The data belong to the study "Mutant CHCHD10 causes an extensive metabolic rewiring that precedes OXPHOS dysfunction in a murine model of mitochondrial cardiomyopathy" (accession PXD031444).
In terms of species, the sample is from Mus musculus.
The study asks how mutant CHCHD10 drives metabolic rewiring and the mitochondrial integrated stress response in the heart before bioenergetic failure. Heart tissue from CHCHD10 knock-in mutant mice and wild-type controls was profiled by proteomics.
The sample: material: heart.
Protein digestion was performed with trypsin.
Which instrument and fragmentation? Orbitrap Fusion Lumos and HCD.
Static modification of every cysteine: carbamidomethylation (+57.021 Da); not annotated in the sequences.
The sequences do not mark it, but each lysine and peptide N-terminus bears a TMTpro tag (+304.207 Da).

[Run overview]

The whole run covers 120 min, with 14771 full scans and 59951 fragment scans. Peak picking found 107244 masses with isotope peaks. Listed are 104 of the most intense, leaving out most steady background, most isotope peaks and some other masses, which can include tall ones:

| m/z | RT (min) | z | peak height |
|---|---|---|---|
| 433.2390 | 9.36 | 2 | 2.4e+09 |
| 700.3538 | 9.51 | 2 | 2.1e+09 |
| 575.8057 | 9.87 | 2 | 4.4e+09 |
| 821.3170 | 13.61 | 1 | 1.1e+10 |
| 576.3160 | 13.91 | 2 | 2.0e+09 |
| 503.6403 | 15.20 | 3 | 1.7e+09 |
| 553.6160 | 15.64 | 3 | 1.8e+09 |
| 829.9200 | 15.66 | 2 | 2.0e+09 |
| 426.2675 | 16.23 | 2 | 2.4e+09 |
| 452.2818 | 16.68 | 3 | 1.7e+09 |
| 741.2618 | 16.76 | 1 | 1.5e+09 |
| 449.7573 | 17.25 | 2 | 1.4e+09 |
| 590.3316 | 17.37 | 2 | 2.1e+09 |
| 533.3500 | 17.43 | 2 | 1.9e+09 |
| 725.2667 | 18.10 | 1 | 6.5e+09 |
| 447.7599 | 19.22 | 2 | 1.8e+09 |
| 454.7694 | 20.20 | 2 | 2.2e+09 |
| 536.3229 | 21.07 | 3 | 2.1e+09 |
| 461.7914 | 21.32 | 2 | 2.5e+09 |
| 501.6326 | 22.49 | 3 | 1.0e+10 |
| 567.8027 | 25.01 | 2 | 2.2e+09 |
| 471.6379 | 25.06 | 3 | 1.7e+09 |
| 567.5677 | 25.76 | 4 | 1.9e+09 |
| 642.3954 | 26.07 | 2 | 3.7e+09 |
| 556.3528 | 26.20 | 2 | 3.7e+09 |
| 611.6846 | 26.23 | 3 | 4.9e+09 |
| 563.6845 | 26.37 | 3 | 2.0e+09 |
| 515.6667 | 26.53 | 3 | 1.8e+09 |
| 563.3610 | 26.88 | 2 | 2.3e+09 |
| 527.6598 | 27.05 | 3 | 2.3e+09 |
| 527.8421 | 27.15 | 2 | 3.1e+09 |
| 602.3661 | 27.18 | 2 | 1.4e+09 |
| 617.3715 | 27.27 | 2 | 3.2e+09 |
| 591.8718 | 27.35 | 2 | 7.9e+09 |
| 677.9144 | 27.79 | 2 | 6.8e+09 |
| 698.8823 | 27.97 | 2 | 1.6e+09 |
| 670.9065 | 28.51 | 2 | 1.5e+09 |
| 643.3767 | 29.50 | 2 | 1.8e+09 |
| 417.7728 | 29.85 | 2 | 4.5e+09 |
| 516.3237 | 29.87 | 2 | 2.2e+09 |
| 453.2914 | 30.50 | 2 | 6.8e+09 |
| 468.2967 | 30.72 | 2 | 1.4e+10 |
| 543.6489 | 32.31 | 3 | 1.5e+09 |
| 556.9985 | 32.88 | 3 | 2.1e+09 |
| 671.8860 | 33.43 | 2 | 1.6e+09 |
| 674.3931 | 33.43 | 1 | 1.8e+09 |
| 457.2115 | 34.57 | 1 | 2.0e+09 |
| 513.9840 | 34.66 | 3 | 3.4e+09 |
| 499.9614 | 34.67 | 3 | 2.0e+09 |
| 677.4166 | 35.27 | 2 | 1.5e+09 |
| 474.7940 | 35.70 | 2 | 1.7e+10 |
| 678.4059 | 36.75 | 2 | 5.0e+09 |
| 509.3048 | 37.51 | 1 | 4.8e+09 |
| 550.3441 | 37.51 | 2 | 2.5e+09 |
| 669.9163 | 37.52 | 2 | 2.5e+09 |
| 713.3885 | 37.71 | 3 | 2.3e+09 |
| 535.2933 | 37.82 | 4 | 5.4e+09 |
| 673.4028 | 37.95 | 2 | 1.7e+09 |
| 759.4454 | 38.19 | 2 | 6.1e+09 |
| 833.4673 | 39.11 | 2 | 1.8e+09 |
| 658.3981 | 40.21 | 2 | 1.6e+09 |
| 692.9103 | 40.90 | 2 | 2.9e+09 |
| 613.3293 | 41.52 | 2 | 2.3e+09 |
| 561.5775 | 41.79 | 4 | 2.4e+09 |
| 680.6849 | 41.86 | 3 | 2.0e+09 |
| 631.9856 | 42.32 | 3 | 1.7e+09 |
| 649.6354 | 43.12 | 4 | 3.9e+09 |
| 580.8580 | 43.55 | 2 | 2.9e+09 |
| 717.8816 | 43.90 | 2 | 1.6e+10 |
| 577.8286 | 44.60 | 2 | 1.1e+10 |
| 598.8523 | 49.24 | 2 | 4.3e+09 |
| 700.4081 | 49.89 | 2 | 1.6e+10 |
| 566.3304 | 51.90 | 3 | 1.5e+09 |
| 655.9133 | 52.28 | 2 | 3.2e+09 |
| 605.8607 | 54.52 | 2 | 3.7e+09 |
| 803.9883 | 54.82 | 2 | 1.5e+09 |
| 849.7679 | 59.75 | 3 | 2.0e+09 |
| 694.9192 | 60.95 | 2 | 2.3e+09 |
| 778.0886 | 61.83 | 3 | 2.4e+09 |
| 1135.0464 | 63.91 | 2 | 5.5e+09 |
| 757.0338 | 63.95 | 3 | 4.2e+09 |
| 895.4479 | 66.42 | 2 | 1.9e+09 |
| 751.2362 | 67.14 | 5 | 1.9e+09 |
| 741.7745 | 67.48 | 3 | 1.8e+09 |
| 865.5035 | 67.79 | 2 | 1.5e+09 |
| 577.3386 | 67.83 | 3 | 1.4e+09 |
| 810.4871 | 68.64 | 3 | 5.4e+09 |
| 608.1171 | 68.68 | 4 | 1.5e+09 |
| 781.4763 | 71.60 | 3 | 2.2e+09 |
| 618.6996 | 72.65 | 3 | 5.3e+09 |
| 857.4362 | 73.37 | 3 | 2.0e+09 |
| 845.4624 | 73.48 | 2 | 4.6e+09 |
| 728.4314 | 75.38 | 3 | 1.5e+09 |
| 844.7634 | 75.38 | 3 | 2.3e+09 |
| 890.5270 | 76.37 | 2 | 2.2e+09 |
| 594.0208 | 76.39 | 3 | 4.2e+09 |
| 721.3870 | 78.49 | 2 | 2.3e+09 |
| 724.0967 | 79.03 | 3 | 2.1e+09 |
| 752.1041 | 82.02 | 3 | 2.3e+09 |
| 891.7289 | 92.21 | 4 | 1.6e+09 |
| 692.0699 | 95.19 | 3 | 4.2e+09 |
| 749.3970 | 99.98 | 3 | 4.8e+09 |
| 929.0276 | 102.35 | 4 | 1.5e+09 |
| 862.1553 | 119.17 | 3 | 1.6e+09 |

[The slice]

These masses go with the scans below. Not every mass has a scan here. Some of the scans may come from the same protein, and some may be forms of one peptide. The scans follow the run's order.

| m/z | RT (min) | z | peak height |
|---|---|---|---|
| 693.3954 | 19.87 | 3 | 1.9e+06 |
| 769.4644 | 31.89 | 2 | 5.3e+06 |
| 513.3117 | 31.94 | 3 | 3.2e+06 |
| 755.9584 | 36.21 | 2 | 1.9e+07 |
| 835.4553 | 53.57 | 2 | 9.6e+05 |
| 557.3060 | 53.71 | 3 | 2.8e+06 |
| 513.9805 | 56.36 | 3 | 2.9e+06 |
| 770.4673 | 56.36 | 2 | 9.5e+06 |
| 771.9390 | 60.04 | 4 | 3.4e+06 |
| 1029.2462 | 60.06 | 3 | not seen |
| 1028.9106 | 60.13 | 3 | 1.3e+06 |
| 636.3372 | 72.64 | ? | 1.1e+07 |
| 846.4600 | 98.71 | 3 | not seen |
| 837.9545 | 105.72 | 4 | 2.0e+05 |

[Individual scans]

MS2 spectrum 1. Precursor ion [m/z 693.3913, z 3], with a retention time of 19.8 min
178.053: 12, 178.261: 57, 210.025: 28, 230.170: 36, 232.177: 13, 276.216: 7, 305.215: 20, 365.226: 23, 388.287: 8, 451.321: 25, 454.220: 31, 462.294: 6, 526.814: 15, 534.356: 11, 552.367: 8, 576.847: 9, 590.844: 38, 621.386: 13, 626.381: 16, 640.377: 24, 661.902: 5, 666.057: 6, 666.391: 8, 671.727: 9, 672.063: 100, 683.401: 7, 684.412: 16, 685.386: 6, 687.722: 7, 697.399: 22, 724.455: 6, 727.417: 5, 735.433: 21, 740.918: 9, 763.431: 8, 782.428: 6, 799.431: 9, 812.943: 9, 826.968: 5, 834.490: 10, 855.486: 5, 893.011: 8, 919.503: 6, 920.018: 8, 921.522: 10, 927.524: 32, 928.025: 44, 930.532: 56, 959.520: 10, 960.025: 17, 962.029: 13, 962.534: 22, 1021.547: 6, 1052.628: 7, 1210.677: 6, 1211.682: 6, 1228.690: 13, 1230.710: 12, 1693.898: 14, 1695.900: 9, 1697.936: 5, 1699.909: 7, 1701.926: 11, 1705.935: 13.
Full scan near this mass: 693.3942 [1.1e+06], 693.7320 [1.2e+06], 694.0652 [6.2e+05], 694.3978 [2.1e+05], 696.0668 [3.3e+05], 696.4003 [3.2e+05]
Best candidate: GKEEQVNSM[+15.9949]K (probable)
From: Kinectin (Ktn1, Q61595)
Ion assignments: precursor-64(3+) = 672.063, b5(2+) = 590.844, y1 = 451.321, b6(2+) = 640.377, b7(2+) = 697.399, y4-64 = 735.433, whole tag = 305.215, b4(2+) = 526.814, y3-64 = 621.386, y2-64 = 534.356, b8(2+) = 740.918, y4 = 799.431, y9-17 = 1699.909, b4 = 1052.628, precursor-17(3+) = 687.722, y3 = 685.386, b3(2+) = 462.294

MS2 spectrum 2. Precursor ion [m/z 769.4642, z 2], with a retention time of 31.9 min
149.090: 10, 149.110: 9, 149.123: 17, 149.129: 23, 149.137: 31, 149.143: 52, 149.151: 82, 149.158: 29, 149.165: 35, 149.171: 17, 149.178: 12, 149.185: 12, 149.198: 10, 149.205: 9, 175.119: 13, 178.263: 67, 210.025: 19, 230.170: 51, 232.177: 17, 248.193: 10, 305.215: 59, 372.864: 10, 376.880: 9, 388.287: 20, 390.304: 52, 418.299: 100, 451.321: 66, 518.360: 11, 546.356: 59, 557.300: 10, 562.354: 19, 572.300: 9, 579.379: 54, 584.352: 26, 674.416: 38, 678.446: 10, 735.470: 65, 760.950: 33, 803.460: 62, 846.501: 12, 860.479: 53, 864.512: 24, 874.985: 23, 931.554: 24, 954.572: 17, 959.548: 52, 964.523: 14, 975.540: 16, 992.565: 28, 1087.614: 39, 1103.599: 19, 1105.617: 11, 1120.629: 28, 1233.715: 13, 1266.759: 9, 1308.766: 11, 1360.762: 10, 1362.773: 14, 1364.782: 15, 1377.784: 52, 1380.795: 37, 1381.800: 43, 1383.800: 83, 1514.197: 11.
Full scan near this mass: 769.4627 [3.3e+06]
Best candidate: LQQEGVQK (secure)
From: Kinectin (Ktn1, Q61595)
Ion assignments: b1 = 418.299, y1 = 451.321, y4 = 735.470, b4 = 803.460, b2 = 546.356, whole tag = 305.215, y2 = 579.379, b5 = 860.479, a1 = 390.304, b6 = 959.548, b7 = 1087.614, b3 = 674.416, precursor-17(2+) = 760.950, y6 = 992.565, y7 = 1120.629, y5 = 864.512, a6 = 931.554, y2-17 = 562.354, y7-17 = 1103.599, y6-17 = 975.540, y5-18 = 846.501, a2 = 518.360, y3 = 678.446

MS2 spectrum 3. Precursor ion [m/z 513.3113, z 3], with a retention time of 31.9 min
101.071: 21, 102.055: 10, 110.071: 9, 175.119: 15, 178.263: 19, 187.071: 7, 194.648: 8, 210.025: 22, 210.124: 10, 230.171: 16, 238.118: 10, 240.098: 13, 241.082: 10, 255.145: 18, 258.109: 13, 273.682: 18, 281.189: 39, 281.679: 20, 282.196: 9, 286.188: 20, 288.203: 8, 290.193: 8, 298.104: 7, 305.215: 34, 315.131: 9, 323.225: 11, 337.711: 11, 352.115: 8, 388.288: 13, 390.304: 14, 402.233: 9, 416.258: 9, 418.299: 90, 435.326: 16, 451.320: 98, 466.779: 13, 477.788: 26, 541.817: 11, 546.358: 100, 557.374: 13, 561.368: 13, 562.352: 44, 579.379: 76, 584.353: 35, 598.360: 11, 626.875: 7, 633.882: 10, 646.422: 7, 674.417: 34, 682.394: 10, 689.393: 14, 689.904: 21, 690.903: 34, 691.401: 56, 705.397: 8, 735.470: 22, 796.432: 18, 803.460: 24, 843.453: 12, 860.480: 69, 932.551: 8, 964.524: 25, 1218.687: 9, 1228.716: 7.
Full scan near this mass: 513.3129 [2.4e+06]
Same neutral mass as scan 2, at another charge and at about the same time. Shared peaks include that scan's b1, b2, b3, b4, b5, y1, y2 and y4.
Best candidate: LQQEGVQK (secure)
From: Kinectin (Ktn1, Q61595)
Ion assignments: b2 = 546.358, y1 = 451.320, b1 = 418.299, y2 = 579.379, b5 = 860.480, y2-17 = 562.352, b3 = 674.417, whole tag = 305.215, b4 = 803.460, y4 = 735.470, imm(Q) = 101.071, y2-17(2+) = 281.679, a1 = 390.304, int(QE) = 258.109, int(QE-18) = 240.098, y2-18 = 561.368, b5-17 = 843.453, imm(E) = 102.055, int(QEG) = 315.131, y2(2+) = 290.193, a3 = 646.422, int(EG) = 187.071

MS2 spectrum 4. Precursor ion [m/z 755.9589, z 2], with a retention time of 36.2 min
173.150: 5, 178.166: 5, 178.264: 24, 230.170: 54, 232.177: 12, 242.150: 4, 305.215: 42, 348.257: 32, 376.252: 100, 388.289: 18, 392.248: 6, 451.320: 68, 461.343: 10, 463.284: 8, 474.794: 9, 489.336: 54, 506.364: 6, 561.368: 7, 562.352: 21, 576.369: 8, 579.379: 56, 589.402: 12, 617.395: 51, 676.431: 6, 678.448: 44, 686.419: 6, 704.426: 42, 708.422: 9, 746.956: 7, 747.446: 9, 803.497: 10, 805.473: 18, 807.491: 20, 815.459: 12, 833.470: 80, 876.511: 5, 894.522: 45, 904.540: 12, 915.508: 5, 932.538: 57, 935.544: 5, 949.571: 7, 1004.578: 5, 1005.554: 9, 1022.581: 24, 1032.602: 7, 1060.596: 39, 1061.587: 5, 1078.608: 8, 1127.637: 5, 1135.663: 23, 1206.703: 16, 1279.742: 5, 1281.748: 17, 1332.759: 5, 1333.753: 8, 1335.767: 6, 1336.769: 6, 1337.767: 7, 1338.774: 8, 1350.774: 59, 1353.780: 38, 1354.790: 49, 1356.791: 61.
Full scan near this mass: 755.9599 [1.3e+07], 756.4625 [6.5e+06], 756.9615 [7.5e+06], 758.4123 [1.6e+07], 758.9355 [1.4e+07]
Best candidate: ALQSEVQK (secure)
From: a variant or close relative of Kinectin (Ktn1, Q61595)
Ion assignments: b1 = 376.252, b5 = 833.470, y1 = 451.320, b6 = 932.538, y2 = 579.379, b2 = 489.336, b3 = 617.395, y5 = 894.522, y3 = 678.448, whole tag = 305.215, b4 = 704.426, b7 = 1060.596, a1 = 348.257, y6 = 1022.581, y7 = 1135.663, y2-17 = 562.352, y4 = 807.491, a5 = 805.473, a6 = 904.540, a3 = 589.402, b5-18 = 815.459, a2 = 461.343, y6-17 = 1005.554, precursor-17(2+) = 747.446, precursor-18(2+) = 746.956, a7 = 1032.602, y2-18 = 561.368, b4-18 = 686.419, a4 = 676.431, y5-18 = 876.511, b6-17 = 915.508, y6-18 = 1004.578, int(LQ) = 242.150

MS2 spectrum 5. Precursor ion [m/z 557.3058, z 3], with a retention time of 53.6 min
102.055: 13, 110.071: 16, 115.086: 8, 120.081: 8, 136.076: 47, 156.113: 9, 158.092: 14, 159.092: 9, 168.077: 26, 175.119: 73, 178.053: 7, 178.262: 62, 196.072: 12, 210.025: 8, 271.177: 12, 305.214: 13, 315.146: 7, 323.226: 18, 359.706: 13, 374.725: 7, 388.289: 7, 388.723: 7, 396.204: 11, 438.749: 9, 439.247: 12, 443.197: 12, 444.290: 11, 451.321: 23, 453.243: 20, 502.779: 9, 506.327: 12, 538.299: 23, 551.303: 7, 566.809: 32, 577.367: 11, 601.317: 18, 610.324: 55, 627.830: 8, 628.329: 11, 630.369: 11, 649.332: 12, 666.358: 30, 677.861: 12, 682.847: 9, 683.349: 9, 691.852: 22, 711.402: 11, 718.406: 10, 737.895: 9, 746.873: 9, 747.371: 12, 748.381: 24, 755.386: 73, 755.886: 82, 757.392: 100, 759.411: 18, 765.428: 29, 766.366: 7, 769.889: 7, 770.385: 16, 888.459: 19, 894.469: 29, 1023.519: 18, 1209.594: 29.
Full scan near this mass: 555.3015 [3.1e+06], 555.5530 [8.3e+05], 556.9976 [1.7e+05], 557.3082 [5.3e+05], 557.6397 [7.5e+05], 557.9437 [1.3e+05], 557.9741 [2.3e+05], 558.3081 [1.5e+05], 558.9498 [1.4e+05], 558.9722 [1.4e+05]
Best candidate: RWEEVQSYIR (secure)
From: Kinectin (Ktn1, Q61595)
Ion assignments: y1 = 175.119, b7(2+) = 610.324, imm(Y) = 136.076, b6(2+) = 566.809, y5 = 666.358, y7 = 894.469, y9 = 1209.594, y6 = 765.428, y4 = 538.299, b8(2+) = 691.852, b4(2+) = 453.243, b4-17 = 888.459, b3-17 = 759.411, b7-18(2+) = 601.317, y8 = 1023.519, y1-17 = 158.092, whole tag = 305.214, imm(E) = 102.055, y5-17 = 649.332, y2-17 = 271.177, b2-17 = 630.369, imm(W) = 159.092, b8-17(2+) = 683.349, b8-18(2+) = 682.847, b5(2+) = 502.779, b3(2+) = 388.723, precursor-18(3+) = 551.303

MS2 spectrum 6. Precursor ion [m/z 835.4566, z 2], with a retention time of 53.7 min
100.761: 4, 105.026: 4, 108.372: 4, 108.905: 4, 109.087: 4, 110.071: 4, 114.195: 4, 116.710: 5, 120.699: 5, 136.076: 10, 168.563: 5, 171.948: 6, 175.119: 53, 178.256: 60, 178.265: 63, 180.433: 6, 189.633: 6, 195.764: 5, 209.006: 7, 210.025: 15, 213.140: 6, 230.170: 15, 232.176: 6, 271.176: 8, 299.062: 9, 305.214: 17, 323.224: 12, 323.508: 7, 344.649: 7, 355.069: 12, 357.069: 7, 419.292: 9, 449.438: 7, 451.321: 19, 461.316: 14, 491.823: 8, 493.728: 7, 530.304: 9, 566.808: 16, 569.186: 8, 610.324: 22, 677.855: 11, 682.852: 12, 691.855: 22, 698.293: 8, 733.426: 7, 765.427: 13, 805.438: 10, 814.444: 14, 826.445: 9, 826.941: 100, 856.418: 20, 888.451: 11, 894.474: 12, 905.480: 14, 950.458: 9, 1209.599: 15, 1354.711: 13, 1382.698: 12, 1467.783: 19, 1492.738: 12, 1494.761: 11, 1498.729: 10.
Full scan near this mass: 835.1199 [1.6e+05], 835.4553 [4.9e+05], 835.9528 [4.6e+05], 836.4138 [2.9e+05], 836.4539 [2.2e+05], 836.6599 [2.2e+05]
Same neutral mass as scan 5, at another charge and at about the same time. The peaks in common include that scan's b6(2+), b7(2+), b8(2+), y1, y6, y7 and y9.
Best candidate: RWEEVQSYIR (secure)
From: Kinectin (Ktn1, Q61595)
Ion assignments: precursor-17(2+) = 826.941, y1 = 175.119, b7(2+) = 610.324, b8(2+) = 691.855, whole tag = 305.214, b6(2+) = 566.808, y9 = 1209.599, b1 = 461.316, b4 = 905.480, y6 = 765.427, a8 = 1354.711, b8-18(2+) = 682.852, y7 = 894.474, b8 = 1382.698, b4-17 = 888.451, imm(Y) = 136.076, precursor-18(2+) = 826.445, y2-17 = 271.176

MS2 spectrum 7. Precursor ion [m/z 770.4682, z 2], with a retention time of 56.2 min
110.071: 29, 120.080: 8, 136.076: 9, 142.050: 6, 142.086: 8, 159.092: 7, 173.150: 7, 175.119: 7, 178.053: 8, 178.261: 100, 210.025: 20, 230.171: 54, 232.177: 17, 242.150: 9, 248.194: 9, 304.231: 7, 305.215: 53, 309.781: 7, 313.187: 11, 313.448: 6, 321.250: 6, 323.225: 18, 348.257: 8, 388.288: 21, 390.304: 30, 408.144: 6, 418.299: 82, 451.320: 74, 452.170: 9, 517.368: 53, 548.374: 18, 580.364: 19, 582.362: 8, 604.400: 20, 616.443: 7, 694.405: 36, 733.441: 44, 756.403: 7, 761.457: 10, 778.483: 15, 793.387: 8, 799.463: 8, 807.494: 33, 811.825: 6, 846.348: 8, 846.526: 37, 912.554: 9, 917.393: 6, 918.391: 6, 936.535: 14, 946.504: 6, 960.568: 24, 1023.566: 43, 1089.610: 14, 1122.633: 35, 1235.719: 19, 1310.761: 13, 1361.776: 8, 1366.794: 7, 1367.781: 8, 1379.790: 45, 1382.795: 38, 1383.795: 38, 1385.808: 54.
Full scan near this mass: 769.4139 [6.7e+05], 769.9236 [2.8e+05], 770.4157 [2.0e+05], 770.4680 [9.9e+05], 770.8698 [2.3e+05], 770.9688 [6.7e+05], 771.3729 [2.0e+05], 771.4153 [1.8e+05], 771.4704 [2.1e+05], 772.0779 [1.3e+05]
Best candidate: LVSELNEK (secure)
From: Kinectin (Ktn1, Q61595)
Ion assignments: b1 = 418.299, y1 = 451.320, b2 = 517.368, whole tag = 305.215, b4 = 733.441, y6 = 1023.566, b5 = 846.526, y3 = 694.405, y7 = 1122.633, y4 = 807.494, a1 = 390.304, b6 = 960.568, b3 = 604.400, y2 = 580.364, b7 = 1089.610, y5 = 936.535, precursor-18(2+) = 761.457

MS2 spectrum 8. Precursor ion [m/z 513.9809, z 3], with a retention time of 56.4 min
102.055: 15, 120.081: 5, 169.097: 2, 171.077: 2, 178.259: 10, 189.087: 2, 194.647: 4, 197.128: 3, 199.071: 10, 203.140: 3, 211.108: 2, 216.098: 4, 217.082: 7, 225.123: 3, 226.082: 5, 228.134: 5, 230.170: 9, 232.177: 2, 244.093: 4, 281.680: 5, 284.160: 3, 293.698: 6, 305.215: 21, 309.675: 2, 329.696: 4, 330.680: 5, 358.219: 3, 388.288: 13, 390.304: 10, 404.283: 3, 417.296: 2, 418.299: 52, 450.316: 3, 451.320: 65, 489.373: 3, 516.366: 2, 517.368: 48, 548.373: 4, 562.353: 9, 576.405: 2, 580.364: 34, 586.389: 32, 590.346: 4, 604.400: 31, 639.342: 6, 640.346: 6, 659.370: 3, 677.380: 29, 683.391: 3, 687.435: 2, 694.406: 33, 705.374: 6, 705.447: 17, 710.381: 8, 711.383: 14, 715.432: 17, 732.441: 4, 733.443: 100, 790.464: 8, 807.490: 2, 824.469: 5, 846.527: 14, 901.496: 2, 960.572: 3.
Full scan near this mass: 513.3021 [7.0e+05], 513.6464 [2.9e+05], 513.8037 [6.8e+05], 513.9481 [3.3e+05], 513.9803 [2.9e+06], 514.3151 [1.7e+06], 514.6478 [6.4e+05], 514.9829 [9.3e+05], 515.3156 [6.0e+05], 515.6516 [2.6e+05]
Same neutral mass as scan 7, at another charge and at about the same time. Shared peaks include that scan's b3, b4, b5, b6, y1, y2, y3 and y4.
Best candidate: LVSELNEK (secure)
From: Kinectin (Ktn1, Q61595)
Ion assignments: b4 = 733.443, y1 = 451.320, b1 = 418.299, b2 = 517.368, y2 = 580.364, y3 = 694.406, b3-18 = 586.389, b3 = 604.400, y3-17 = 677.380, whole tag = 305.215, a4 = 705.447, b4-18 = 715.432, imm(E) = 102.055, b5 = 846.527, int(SE-18) = 199.071, a1 = 390.304, y2-18 = 562.353, y4-17 = 790.464, int(SE) = 217.082, y2-18(2+) = 281.680, int(LN) = 228.134, int(NE-18) = 226.082, int(NE) = 244.093, int(NE-28) = 216.098, a2 = 489.373, b6 = 960.572, a3 = 576.405, y4 = 807.490, int(SE-28) = 189.087

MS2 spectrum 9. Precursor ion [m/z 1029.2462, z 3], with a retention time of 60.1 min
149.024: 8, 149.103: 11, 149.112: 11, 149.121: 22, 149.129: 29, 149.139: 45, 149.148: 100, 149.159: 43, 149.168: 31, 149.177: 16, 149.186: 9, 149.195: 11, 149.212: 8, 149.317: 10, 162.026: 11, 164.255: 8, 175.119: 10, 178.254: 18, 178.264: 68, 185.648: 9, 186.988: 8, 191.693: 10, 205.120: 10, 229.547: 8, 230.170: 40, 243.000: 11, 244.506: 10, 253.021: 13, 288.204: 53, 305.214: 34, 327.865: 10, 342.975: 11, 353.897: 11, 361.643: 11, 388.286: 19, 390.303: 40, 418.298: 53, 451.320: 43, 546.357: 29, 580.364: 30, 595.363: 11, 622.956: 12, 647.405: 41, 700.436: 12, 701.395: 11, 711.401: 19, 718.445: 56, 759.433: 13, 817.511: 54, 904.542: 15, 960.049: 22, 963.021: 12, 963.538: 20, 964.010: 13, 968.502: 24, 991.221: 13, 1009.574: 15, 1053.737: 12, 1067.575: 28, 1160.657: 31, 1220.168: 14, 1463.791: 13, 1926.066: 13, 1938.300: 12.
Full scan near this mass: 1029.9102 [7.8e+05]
Best candidate: LQTAVSQQPNKDVVEQMEK as its M+1 isotope (secure)
From: Kinectin (Ktn1, Q61595)
Ion assignments: b4 = 718.445, b5 = 817.511, b1 = 418.298, y1 = 451.320, b3 = 647.405, a1 = 390.303, whole tag = 305.214, b8 = 1160.657, y2 = 580.364, b2 = 546.357, y6 = 1067.575, y5 = 968.502, b12(2+) = 960.049, y3 = 711.401, b13(2+) = 1009.574, b6 = 904.542, int(PNKD) = 759.433, b4-18 = 700.436

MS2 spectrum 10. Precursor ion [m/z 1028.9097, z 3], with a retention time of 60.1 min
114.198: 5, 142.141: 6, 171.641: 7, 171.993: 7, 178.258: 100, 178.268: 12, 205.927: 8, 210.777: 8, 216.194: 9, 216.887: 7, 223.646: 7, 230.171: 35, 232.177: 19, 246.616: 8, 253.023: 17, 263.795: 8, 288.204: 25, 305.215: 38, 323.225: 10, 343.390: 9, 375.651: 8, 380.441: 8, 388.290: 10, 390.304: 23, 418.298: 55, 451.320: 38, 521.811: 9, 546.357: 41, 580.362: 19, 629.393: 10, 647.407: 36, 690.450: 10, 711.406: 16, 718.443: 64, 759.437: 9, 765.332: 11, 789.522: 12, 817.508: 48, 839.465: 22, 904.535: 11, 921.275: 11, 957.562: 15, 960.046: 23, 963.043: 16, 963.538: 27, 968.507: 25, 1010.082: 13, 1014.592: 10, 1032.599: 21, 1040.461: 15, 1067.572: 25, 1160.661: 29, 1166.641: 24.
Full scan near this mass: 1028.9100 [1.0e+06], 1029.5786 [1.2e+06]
Best candidate: LQTAVSQQPNKDVVEQMEK (secure)
From: Kinectin (Ktn1, Q61595)
Ion assignments: b4 = 718.443, b1 = 418.298, b5 = 817.508, b2 = 546.357, whole tag = 305.215, y1 = 451.320, b3 = 647.407, b8 = 1160.661, y11(2+) 13C = 963.538, y5 = 968.507, y6 = 1067.572, y7 = 1166.641, b12(2+) = 960.046, a1 = 390.304, y4 = 839.465, b7 = 1032.599, y2 = 580.362, y11(2+) = 963.043, y3 = 711.406, b6 = 904.535, a4 = 690.450, b7-18 = 1014.592, b3-18 = 629.393, int(PNKD) = 759.437

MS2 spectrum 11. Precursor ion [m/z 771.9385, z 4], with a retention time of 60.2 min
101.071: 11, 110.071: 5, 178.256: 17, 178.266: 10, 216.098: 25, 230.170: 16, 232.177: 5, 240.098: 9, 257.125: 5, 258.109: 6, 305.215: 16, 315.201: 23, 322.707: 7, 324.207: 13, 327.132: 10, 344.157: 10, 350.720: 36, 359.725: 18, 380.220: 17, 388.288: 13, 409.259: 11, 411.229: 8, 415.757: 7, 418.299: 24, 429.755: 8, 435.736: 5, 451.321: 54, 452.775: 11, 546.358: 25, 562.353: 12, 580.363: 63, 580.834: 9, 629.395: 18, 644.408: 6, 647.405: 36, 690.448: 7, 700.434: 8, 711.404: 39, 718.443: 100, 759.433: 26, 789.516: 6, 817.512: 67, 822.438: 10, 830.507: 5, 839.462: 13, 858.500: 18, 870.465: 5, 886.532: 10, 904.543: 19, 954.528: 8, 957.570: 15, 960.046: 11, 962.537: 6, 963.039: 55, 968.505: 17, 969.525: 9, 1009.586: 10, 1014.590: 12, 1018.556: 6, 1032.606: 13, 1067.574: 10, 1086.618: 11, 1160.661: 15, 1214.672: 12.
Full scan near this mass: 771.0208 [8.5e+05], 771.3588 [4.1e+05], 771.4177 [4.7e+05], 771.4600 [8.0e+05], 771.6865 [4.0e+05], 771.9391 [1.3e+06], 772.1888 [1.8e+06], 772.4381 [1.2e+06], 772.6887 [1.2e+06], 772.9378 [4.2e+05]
The same neutral mass as scan 10, at another charge and at about the same time. Recurring here: scan 10's b12(2+), y1, y2, y3, y4, y5, y6 and y11(2+).
Best candidate: LQTAVSQQPNKDVVEQMEK (secure)
From: Kinectin (Ktn1, Q61595)
Ion assignments: b4 = 718.443, b5 = 817.512, y2 = 580.363, y11(2+) = 963.039, y1 = 451.321, y3 = 711.404, b3 = 647.405, int(PNKD) = 759.433, int(SQ) = 216.098, b2 = 546.358, b1 = 418.299, b6 = 904.543, int(PNKDV) = 858.500, b3-18 = 629.395, y5 = 968.505, whole tag = 305.215, b8 = 1160.661, int(PNKDVV) = 957.570, b7 = 1032.606, y4 = 839.462, y2-18 = 562.353, b7-18 = 1014.590, imm(Q) = 101.071, b12(2+) = 960.046, b13(2+) = 1009.586, y4-17 = 822.438, int(SQQ) = 344.157, y6 = 1067.574, b6-18 = 886.532, int(EQ-18) = 240.098, y11-17(2+) = 954.528, b4-18 = 700.434, y4-18(2+) = 411.229, a4 = 690.448, int(PNK) = 644.408, y12-17(2+) = 1018.556, a5 = 789.516, int(EQ) = 258.109, int(QQ) = 257.125

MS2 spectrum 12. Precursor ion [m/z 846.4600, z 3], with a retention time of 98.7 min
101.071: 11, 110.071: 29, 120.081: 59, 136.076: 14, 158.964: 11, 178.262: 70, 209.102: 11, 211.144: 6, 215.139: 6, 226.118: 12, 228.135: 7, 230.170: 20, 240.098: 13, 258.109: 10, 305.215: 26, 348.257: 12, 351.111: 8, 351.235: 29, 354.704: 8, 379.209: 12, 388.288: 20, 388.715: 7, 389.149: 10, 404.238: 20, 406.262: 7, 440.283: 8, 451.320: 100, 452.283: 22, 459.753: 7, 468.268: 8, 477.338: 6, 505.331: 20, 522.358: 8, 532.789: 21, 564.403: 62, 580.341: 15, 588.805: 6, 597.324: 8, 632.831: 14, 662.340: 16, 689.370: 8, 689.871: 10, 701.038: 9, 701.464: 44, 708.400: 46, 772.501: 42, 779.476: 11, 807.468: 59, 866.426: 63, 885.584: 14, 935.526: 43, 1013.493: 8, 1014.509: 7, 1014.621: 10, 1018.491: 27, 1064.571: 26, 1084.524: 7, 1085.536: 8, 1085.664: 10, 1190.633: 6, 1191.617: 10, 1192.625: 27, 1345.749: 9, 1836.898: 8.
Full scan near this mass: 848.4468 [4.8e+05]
Best candidate: FQQVQEQMEAEIAHLK (secure)
From: Kinectin (Ktn1, Q61595)
Ion assignments: y1 = 451.320, y2 = 564.403, b4 = 807.468, imm(F) = 120.081, b3 = 708.400, y3 = 701.464, b5 = 935.526, y4 = 772.501, imm(H) = 110.071, y3(2+) = 351.235, b7 = 1192.625, whole tag = 305.215, b6 = 1064.571, b1 = 452.283, b2 = 580.341, y5 = 885.584, int(QE-18) = 240.098, imm(Q) = 101.071, a4 = 779.476, int(AH) = 209.102, int(QE) = 258.109, y6 = 1014.621, int(EQM) = 389.149, y7 = 1085.664, y9 = 1345.749, b13 = 1836.898, int(QV) = 228.135

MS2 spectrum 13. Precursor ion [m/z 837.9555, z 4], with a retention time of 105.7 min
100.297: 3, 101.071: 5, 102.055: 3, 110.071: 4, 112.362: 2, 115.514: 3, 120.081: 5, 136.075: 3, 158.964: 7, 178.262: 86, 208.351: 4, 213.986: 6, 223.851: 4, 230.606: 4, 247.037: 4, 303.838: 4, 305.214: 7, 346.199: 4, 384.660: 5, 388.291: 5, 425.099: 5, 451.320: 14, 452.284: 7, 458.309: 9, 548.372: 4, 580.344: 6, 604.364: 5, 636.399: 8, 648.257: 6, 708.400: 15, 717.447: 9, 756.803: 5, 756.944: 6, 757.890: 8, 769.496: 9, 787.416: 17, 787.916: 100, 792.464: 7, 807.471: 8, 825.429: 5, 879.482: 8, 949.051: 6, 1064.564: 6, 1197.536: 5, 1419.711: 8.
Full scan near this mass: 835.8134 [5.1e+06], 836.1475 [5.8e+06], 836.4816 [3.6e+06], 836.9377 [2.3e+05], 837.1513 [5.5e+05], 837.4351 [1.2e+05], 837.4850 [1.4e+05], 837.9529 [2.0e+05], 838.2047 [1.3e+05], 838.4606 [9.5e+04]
Compared with scan 12, this peptide measures about 811.43 Da heavier. Recurring here: that scan's b1, b2, b3, b4 and b6. Shifted by that mass, divided by the ion's charge: scan 12's y3(2+) to 756.944 (y10(2+) here).
Best candidate: FQQVQEQMEAEIAHLKQEN[+0.9840]GILR (probable)
From: Kinectin (Ktn1, Q61595)
Ion assignments: b3 = 708.400, y4 = 458.309, b4 = 807.471, whole tag = 305.214, b1 = 452.284, y11(2+) = 792.464, y10(2+) = 756.944, b2 = 580.344, b6 = 1064.564, y14(2+) = 949.051, imm(Q) = 101.071, imm(F) = 120.081, imm(H) = 110.071, imm(E) = 102.055

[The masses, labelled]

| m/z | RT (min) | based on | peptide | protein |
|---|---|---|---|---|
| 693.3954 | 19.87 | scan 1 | GKEEQVNSM[+15.9949]K | Ktn1 |
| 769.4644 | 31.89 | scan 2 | LQQEGVQK | Ktn1 |
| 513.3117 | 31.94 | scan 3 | LQQEGVQK | Ktn1 |
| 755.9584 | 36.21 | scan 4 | ALQSEVQK | a variant or close relative of Ktn1 |
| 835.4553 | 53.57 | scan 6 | RWEEVQSYIR | Ktn1 |
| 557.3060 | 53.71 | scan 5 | RWEEVQSYIR | Ktn1 |
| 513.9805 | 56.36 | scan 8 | LVSELNEK | Ktn1 |
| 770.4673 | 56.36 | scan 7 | LVSELNEK | Ktn1 |
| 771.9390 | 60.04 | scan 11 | LQTAVSQQPNKDVVEQMEK | Ktn1 |
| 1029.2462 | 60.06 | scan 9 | LQTAVSQQPNKDVVEQMEK as its M+1 isotope | Ktn1 |
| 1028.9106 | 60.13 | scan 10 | LQTAVSQQPNKDVVEQMEK | Ktn1 |
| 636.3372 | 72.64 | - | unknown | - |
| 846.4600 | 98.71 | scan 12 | FQQVQEQMEAEIAHLK | Ktn1 |
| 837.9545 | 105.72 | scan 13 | FQQVQEQMEAEIAHLKQEN[+0.9840]GILR | Ktn1 |

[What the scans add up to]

- Scans 1, 2, 3, 4, 5, 6, 7, 8, 9, 10, 11, 12 and 13: 8 peptides of Kinectin (Ktn1, Q61595) or of its close relatives.